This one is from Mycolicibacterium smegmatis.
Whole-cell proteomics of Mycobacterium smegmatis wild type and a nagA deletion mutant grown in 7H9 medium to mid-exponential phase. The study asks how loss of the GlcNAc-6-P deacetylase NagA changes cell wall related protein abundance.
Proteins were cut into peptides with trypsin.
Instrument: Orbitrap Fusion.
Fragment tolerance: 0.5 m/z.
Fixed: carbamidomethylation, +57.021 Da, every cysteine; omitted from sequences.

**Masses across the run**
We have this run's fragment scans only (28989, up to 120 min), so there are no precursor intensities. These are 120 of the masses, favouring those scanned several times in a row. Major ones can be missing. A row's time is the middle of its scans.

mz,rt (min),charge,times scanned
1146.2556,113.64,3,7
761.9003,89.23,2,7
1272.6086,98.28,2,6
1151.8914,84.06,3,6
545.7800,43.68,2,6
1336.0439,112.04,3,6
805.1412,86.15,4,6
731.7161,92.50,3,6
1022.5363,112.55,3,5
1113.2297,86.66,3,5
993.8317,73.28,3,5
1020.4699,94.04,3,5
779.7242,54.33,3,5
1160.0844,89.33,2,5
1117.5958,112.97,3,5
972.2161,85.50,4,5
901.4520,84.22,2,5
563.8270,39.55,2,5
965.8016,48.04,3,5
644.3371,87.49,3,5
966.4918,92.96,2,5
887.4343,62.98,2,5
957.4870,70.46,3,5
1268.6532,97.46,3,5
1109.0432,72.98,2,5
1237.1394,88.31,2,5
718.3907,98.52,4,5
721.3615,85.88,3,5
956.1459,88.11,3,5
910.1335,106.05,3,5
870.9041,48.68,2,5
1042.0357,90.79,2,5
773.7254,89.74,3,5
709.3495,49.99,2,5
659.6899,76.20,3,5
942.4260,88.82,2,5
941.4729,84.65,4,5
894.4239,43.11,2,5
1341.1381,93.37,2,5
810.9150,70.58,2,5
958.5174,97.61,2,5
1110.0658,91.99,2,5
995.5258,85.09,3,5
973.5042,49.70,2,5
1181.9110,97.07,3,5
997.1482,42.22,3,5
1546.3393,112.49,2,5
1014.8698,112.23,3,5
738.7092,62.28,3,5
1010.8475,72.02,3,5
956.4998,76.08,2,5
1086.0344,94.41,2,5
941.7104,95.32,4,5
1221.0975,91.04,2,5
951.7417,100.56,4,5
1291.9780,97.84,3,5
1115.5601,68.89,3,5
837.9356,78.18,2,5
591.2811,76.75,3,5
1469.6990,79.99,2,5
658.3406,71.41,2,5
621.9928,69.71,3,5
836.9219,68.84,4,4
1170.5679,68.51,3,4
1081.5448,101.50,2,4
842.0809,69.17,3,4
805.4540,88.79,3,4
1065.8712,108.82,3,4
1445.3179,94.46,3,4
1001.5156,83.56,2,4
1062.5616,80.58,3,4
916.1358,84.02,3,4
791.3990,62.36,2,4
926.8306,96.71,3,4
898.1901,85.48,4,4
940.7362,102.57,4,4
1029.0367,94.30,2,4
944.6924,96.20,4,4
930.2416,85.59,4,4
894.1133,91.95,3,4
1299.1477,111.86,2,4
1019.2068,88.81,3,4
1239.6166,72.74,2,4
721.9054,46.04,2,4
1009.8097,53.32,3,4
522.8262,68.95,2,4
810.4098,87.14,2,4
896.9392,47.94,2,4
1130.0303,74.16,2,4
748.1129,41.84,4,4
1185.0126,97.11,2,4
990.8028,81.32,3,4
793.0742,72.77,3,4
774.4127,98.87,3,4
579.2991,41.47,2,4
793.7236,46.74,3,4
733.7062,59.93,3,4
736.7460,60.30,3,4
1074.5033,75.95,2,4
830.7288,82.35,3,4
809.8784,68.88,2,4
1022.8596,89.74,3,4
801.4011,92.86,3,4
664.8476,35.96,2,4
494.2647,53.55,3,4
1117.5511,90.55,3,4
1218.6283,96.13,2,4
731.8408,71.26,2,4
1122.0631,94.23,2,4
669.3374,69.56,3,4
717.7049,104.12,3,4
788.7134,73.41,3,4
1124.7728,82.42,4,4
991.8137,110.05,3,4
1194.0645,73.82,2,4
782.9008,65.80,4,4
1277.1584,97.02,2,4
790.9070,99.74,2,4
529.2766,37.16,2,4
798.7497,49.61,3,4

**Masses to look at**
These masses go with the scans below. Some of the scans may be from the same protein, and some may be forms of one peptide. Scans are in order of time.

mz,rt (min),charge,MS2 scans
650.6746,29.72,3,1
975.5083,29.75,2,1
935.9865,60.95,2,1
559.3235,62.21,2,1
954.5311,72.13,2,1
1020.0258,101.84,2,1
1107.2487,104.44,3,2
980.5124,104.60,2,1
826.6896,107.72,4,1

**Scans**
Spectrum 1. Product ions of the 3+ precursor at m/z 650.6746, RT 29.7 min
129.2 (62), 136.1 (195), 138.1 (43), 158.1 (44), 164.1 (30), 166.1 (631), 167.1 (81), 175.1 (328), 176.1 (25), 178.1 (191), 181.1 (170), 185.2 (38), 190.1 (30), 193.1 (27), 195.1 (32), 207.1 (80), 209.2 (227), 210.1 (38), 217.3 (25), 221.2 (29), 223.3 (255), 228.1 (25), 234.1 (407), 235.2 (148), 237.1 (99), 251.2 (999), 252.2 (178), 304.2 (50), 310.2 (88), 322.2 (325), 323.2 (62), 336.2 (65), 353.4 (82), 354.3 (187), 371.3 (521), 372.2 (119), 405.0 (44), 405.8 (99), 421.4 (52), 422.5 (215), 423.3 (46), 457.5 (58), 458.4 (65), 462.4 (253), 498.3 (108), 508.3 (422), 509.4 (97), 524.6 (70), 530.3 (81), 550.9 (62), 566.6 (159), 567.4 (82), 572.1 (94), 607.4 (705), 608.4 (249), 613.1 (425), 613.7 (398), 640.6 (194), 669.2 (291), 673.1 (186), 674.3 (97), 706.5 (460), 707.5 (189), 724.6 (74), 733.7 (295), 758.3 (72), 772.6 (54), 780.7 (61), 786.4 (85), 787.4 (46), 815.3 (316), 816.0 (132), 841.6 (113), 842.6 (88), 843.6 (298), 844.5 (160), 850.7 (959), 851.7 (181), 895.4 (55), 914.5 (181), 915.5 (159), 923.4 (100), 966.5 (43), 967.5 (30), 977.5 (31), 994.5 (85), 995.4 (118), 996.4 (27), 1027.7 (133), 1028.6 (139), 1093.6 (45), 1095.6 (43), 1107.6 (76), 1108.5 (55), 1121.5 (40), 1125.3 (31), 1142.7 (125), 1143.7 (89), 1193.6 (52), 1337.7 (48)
Interpreted peaks:
  175.1 y1
  371.3 y3
  508.3 y4
  607.4 y5
  706.5 y6
  843.6 y7
  422.5 y7++
  914.5 y8
  1027.7 y9
  1142.7 y10
  572.1 y10++
  640.6 y11++
  669.2 y12++
  733.7 y13++
  815.3 y14++
  850.7 y15++
  613.1 y16+++
  251.2 b2
  322.2 b3
  336.2 b6++
  923.4 b8
  462.4 b8++
  1107.6 b10
  158.1 y1-NH3
  841.6 y15-H2O++
  136.1 imm(Y)
  372.2 y3 iso1
  509.4 y4 iso1
  608.4 y5 iso1
  707.5 y6 iso1
  844.5 y7 iso1
  1108.5 b10 iso1
  1143.7 y10 iso1
Proposed peptide: IHAYEGHDLAHVVHPVR (99%)

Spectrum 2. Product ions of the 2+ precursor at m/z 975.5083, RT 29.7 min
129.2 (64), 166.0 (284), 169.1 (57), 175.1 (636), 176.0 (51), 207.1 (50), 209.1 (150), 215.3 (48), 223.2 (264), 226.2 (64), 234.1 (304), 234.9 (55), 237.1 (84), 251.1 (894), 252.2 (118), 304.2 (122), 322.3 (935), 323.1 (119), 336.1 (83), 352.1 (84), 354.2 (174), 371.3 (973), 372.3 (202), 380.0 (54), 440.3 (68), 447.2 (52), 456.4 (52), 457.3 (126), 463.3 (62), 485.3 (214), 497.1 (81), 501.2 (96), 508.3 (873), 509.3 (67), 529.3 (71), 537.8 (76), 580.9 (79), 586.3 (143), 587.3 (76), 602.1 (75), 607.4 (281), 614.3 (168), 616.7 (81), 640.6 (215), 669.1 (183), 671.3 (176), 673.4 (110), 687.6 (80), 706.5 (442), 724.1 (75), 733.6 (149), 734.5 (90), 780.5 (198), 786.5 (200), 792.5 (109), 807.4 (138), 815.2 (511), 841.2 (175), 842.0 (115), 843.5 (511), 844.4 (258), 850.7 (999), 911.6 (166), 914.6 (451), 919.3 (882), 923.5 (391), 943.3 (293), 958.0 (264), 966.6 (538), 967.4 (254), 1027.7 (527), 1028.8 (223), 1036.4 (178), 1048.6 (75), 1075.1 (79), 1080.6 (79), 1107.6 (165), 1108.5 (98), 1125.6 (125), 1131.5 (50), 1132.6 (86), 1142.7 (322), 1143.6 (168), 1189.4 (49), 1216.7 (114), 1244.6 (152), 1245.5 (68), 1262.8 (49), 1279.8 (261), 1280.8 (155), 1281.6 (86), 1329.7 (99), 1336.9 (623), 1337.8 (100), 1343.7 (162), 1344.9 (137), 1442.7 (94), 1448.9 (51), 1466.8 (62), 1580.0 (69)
The same neutral mass as scan 1, in a different charge state and at about the same time. The peaks in common include scan 1's y8, y9, y10, y11++, y12++, y13++, y14++ and y15++.
Interpreted peaks:
  175.1 y1
  371.3 y3
  508.3 y4
  607.4 y5
  706.5 y6
  843.5 y7
  914.6 y8
  1027.7 y9
  1142.7 y10
  1279.8 y11
  640.6 y11++
  1336.9 y12
  669.1 y12++
  733.6 y13++
  815.2 y14++
  850.7 y15++
  919.3 y16++
  251.1 b2
  322.3 b3
  485.3 b4
  614.3 b5
  671.3 b6
  923.5 b8
  1036.4 b9
  1107.6 b10
  1244.6 b11
  1343.7 b12
  1442.7 b13
  1580.0 b14
  1262.8 y11-NH3
  1448.9 y13-NH3
  304.2 b3-H2O
  223.2 a2
  457.3 a4
  586.3 a5
  780.5 a7
  966.6 prec-H2O++
  372.3 y3 iso1
  509.3 y4 iso1
  844.4 y7 iso1
  1028.8 y9 iso1
  1108.5 b10 iso1
  1143.6 y10 iso1
  1245.5 b11 iso1
  1280.8 y11 iso1
  1337.8 y12 iso1
  1344.9 b12 iso1
Proposed peptide: IHAYEGHDLAHVVHPVR (99%)

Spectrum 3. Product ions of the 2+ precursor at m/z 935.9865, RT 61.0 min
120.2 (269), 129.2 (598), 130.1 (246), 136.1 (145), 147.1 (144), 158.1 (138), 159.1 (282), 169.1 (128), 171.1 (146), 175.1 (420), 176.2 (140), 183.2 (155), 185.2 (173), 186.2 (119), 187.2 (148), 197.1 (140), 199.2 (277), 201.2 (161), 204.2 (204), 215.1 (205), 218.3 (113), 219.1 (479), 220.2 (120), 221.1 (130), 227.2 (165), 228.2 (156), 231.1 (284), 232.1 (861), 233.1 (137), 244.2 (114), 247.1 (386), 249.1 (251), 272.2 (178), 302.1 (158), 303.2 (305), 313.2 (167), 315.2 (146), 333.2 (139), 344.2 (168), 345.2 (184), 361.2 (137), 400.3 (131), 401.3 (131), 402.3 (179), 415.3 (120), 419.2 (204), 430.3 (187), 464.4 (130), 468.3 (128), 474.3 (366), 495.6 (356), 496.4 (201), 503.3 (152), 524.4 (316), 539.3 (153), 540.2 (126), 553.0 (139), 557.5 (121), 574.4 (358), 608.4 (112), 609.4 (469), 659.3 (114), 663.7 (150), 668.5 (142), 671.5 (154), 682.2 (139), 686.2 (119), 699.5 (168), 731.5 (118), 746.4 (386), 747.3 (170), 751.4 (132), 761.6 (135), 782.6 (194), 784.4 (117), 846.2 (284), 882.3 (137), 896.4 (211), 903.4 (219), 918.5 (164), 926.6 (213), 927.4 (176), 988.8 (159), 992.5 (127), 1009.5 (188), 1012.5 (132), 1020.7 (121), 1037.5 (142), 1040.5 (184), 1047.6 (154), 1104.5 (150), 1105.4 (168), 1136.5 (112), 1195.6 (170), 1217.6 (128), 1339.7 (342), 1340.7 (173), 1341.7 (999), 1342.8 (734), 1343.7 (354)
Interpreted peaks:
  147.1 y1
  204.2 y2
  303.2 y3
  402.3 y4
  539.3 y5
  668.5 y6
  1009.5 y9
  1195.6 y11
  1339.7 y13
  249.1 b2
  419.2 b4
  129.2 y1-H2O
  231.1 b2-H2O
  344.2 b3-H2O
  221.1 a2
  1340.7 y13 iso1
Proposed peptide: FTLGLGSGENLNEHVVGK (99%)

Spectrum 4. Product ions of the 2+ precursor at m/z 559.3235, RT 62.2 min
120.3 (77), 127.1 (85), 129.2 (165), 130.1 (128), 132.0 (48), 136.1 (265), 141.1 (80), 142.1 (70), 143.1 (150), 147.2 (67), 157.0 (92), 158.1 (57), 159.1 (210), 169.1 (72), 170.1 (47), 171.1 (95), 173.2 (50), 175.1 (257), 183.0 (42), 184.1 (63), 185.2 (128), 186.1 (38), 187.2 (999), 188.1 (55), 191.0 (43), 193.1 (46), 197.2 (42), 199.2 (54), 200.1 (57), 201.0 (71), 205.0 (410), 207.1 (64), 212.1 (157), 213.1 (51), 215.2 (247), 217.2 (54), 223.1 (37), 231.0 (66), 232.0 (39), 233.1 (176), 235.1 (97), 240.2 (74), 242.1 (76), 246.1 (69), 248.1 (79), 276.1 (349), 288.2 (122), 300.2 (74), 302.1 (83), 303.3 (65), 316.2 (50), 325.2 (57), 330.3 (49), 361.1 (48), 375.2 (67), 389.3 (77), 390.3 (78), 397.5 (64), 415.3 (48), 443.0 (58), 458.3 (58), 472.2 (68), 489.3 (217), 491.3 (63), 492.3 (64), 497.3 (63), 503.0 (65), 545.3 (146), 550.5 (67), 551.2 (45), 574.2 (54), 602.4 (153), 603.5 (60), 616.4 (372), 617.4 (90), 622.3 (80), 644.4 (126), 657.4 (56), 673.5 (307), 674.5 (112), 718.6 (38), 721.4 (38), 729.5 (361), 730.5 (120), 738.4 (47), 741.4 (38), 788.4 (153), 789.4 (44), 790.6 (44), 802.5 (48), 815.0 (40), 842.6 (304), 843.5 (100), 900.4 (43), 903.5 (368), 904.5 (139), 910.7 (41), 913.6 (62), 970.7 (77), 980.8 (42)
Interpreted peaks:
  175.1 y1
  246.1 y2
  458.3 y4
  545.3 y5
  616.4 y6
  729.5 y7
  842.6 y8
  913.6 y9
  970.7 y10
  205.0 b2
  276.1 b3
  389.3 b4
  157.0 y1-H2O
  187.2 b2-H2O
  741.4 b8-H2O
  248.1 a3
  361.1 a4
  617.4 y6 iso1
  730.5 y7 iso1
  843.5 y8 iso1
Proposed peptide: M(ox)GALLASVIAR (99%)

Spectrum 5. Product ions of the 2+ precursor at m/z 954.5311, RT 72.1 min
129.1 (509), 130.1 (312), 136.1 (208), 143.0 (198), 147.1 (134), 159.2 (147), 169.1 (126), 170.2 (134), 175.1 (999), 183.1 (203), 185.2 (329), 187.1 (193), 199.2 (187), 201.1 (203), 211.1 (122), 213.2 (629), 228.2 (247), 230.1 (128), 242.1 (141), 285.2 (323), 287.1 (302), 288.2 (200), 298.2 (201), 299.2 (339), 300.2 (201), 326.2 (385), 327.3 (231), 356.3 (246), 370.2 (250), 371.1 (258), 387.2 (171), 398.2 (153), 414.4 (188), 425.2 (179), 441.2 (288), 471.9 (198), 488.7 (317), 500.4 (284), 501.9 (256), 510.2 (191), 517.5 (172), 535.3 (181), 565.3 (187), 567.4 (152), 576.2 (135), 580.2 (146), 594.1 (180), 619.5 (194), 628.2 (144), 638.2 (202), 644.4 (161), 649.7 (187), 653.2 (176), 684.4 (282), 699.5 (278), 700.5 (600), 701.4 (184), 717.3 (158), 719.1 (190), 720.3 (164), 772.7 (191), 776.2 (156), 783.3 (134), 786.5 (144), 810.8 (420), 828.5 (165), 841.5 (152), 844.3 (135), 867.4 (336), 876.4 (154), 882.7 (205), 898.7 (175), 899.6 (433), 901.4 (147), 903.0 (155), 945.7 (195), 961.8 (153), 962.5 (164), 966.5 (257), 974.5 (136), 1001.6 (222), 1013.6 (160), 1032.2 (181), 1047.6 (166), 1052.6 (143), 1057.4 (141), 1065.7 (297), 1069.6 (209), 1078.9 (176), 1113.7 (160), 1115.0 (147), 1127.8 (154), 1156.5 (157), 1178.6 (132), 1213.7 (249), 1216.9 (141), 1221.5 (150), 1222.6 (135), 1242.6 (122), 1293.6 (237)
Interpreted peaks:
  175.1 y1
  387.2 y3
  700.5 y6
  828.5 y7
  899.6 y8
  1069.6 y10
  1213.7 y12
  699.5 y14++
  213.2 b2
  326.2 b3
  185.2 a2
  298.2 a3
  945.7 prec-H2O++
  701.4 y6 iso1
Proposed peptide: VLIAGGPSGSGLAQPDTLVR (99%)

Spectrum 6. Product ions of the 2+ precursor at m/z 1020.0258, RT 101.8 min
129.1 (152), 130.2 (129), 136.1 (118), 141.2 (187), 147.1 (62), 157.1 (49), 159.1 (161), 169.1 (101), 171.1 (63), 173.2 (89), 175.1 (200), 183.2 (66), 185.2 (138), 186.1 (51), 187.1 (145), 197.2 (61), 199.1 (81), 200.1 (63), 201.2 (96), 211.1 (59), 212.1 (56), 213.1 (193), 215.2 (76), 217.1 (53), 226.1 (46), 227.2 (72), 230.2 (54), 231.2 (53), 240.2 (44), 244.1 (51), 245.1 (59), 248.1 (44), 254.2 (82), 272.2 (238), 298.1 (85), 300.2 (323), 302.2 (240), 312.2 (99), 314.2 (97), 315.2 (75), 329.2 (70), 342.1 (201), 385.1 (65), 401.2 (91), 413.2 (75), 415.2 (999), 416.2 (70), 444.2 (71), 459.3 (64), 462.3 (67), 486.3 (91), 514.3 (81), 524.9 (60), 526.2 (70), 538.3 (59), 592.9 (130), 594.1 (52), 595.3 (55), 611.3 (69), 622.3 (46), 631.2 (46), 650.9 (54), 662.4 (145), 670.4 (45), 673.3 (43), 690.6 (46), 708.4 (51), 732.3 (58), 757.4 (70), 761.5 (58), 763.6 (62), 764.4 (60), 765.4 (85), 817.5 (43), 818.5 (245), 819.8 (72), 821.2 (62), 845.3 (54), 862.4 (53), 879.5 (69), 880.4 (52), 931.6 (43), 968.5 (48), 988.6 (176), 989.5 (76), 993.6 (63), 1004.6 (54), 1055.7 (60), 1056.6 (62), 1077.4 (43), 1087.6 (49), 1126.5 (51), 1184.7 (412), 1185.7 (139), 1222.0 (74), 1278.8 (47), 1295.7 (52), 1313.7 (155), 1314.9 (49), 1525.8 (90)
Interpreted peaks:
  175.1 y1
  462.3 y4
  662.4 y6
  761.5 y7
  818.5 y8
  931.6 y9
  988.6 y10
  1087.6 y11
  1184.7 y12
  592.9 y12++
  1313.7 y13
  1525.8 y15
  300.2 b2
  415.2 b3
  514.3 b4
  611.3 b5
  1278.8 b12
  157.1 y1-H2O
  444.2 y4-H2O
  1295.7 y13-H2O
  708.4 b6-H2O
  272.2 a2
  486.3 a4
  159.1 imm(W)
  416.2 b3 iso1
  989.5 y10 iso1
  1185.7 y12 iso1
Proposed peptide: IWDVPDEPVGIGVSLTGER (99%)

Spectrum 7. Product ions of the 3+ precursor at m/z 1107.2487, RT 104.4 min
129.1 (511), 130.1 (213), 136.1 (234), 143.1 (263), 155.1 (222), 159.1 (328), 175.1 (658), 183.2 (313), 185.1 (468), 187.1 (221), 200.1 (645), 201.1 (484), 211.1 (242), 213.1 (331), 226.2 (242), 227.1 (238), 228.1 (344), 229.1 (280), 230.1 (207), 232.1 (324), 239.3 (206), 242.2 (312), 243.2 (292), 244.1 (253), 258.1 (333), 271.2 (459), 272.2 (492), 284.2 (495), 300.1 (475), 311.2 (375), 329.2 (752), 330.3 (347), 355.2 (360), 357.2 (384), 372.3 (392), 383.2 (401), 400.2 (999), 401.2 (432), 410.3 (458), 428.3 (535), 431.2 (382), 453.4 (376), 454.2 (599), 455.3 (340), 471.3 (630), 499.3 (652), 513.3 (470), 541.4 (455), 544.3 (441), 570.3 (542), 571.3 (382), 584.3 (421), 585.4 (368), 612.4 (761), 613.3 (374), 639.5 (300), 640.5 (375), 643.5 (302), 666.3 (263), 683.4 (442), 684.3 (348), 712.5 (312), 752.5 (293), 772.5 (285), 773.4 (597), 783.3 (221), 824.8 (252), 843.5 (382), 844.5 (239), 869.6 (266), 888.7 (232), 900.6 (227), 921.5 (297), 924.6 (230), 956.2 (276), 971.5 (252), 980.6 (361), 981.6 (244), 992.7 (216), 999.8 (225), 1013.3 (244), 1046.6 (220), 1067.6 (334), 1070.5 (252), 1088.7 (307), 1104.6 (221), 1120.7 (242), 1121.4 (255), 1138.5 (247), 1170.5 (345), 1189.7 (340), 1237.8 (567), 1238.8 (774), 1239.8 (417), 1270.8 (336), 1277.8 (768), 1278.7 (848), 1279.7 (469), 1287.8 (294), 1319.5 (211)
Interpreted peaks:
  175.1 y1
  232.1 y2
  431.2 y4
  544.3 y5
  643.5 y6
  772.5 y7
  843.5 y8
  980.6 y9
  1067.6 y10
  1277.8 y12
  956.2 y19++
  1319.5 y26++
  143.1 b2
  200.1 b3
  271.2 b4
  400.2 b5
  499.3 b6
  612.4 b7
  683.4 b8
  1070.5 b23++
  869.6 b10 or b19-H2O++
  613.3 b7 iso1
  844.5 y8 iso1
  981.6 y9 iso1
Proposed peptide: AAGAEVLAVSLVTNLAAGM(ox)TGEPLSHAEVLQAGR (99%)

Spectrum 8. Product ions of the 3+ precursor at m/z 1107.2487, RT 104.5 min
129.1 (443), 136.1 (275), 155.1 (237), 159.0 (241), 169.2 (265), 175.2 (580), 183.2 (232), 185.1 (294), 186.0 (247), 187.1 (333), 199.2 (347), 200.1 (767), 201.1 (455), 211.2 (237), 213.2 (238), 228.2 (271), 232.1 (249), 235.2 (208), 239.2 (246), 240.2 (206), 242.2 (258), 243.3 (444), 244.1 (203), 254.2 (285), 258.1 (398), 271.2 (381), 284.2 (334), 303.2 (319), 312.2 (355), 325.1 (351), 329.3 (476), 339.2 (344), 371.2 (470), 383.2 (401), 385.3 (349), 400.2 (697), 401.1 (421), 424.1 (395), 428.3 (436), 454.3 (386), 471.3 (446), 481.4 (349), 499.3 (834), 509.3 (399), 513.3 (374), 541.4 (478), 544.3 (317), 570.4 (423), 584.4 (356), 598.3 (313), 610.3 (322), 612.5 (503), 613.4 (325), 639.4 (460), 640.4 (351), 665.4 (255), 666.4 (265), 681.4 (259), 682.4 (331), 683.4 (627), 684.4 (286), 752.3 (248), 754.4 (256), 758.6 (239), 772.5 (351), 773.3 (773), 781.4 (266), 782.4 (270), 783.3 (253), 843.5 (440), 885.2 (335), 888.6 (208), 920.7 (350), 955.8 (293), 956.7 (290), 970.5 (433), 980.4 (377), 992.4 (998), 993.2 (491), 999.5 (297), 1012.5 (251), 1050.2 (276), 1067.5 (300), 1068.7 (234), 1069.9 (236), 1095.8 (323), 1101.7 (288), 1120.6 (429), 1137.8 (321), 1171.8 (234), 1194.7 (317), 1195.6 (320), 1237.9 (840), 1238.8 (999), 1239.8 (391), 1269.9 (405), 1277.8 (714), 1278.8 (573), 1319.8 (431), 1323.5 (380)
Same precursor as scan 7 and at about the same time. Shared peaks include that scan's b8, y1, y2, y5, y7, y8, y10 and y12.
Interpreted peaks:
  175.2 y1
  232.1 y2
  303.2 y3
  544.3 y5
  772.5 y7
  843.5 y8
  1067.5 y10
  1277.8 y12
  885.2 y17++
  920.7 y18++
  1012.5 y20++
  1269.9 y25++
  200.1 b3
  271.2 b4
  136.1 b4++
  400.2 b5
  499.3 b6
  683.4 b8
  782.4 b9
  665.4 b8-H2O
  754.4 y7-H2O or a9
  1101.7 prec-H2O+++
  684.4 b8 iso1
  1068.7 y10 iso1
  1278.8 y12 iso1
Proposed peptide: AAGAEVLAVSLVTNLAAGM(ox)TGEPLSHAEVLQAGR (99%)

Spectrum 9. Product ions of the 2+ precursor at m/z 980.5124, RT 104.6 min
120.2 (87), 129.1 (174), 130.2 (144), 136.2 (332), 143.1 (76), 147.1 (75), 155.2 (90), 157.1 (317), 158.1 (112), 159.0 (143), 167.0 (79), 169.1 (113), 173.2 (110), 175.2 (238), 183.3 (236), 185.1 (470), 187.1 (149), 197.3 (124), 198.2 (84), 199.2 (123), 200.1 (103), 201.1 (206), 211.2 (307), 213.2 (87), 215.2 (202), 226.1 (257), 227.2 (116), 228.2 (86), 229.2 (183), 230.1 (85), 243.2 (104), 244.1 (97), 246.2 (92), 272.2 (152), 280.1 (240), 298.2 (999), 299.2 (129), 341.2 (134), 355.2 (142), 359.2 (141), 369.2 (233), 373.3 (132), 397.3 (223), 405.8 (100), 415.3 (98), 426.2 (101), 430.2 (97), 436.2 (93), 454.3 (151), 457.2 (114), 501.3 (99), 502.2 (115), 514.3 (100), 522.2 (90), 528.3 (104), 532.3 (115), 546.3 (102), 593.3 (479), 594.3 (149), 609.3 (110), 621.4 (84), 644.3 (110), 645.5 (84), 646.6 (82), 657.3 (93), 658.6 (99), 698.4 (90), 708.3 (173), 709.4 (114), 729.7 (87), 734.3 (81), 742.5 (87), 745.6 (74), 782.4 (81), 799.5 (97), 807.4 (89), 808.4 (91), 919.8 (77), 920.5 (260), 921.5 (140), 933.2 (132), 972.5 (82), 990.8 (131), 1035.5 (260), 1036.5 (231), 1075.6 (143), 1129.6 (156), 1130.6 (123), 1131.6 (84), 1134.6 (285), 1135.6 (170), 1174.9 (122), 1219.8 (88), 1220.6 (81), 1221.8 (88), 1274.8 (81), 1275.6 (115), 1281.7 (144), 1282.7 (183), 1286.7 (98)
Interpreted peaks:
  175.2 y1
  272.2 y2
  359.2 y3
  522.2 y4
  593.3 y5
  708.3 y6
  807.4 y7
  920.5 y8
  1035.5 y9
  1134.6 y10
  1281.7 y11
  782.4 y14++
  185.1 b2
  298.2 b3
  397.3 b4
  454.3 b5
  341.2 y3-H2O
  167.0 b2-H2O
  436.2 b5-H2O
  808.4 b8-H2O
  157.1 a2
  120.2 imm(F)
  136.2 imm(Y)
  594.3 y5 iso1
  921.5 y8 iso1
Proposed peptide: SPLVGPQFVDLVDAYSPR (99%)

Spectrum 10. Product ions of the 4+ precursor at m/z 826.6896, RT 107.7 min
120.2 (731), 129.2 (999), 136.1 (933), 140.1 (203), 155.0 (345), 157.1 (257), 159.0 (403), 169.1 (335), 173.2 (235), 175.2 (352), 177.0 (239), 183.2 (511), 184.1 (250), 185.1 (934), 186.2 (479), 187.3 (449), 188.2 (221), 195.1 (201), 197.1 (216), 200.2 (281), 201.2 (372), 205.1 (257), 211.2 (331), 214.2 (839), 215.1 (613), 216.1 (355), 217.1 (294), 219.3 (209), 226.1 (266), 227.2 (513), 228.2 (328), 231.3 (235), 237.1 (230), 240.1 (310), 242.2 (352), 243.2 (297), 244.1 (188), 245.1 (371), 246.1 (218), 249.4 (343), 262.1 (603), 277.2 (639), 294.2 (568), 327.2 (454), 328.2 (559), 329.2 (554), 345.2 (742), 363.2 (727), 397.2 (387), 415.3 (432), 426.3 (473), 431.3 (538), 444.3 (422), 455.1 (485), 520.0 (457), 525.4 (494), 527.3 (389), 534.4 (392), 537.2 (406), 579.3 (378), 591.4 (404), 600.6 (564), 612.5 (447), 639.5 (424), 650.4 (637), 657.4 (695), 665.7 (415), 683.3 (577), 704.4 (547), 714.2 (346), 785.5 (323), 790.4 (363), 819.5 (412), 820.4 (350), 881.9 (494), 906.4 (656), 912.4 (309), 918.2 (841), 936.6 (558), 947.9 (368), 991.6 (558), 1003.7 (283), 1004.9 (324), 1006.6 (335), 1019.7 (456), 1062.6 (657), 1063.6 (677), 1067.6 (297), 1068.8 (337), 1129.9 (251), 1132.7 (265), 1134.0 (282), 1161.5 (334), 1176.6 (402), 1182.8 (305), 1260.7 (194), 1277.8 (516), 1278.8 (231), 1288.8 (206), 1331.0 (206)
Relative to scan 7, the neutral mass is about 15.99 Da lighter. Shared peaks include scan 7's b3, b7, b8, y1, y4, y10 and y12. Moved by the same mass, divided by the ion's charge: scan 7's b23++ to 1062.6, y19++ to 947.9.
Interpreted peaks:
  175.2 y1
  431.3 y4
  1067.6 y10
  1277.8 y12
  912.4 y18++
  947.9 y19++
  1161.5 y23++
  200.2 b3
  612.5 b7
  683.3 b8
  1182.8 b13
  1062.6 b23++
  1331.0 b28++
  157.1 y1-H2O
  1260.7 y12-NH3
  1278.8 y12 iso1
Proposed peptide: AAGAEVLAVSLVTNLAAGMTGEPLSHAEVLQAGR (90%)

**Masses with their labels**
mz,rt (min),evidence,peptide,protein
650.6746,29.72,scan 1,IHAYEGHDLAHVVHPVR,Purine nucleoside phosphorylase (A0QT39)
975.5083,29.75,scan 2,IHAYEGHDLAHVVHPVR,Purine nucleoside phosphorylase (A0QT39)
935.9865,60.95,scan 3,FTLGLGSGENLNEHVVGK,Dehydrogenase (A0QTC7)
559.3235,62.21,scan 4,M(ox)GALLASVIAR,Purine nucleoside phosphorylase (A0QT39)
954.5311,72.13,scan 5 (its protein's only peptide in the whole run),VLIAGGPSGSGLAQPDTLVR,mshA (rests on one peptide)
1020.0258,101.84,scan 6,IWDVPDEPVGIGVSLTGER,Dehydrogenase (A0QTC7)
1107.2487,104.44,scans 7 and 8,AAGAEVLAVSLVTNLAAGM(ox)TGEPLSHAEVLQAGR,Purine nucleoside phosphorylase (A0QT39)
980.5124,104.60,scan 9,SPLVGPQFVDLVDAYSPR,Purine nucleoside phosphorylase (A0QT39)
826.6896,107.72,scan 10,AAGAEVLAVSLVTNLAAGMTGEPLSHAEVLQAGR,Purine nucleoside phosphorylase (A0QT39)

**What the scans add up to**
- Scans 1, 2, 4, 7, 8, 9 and 10: 4 peptides of Purine nucleoside phosphorylase (MSMEG_1701, A0QT39). These scans cover residues 85-101, 142-159, 214-247 and 253-263 of its 264 residues.
- Scans 3 and 6: 2 peptides of Dehydrogenase (MSMEG_1794, A0QTC7). These scans cover residues 106-123 and 165-183 of its 335 residues.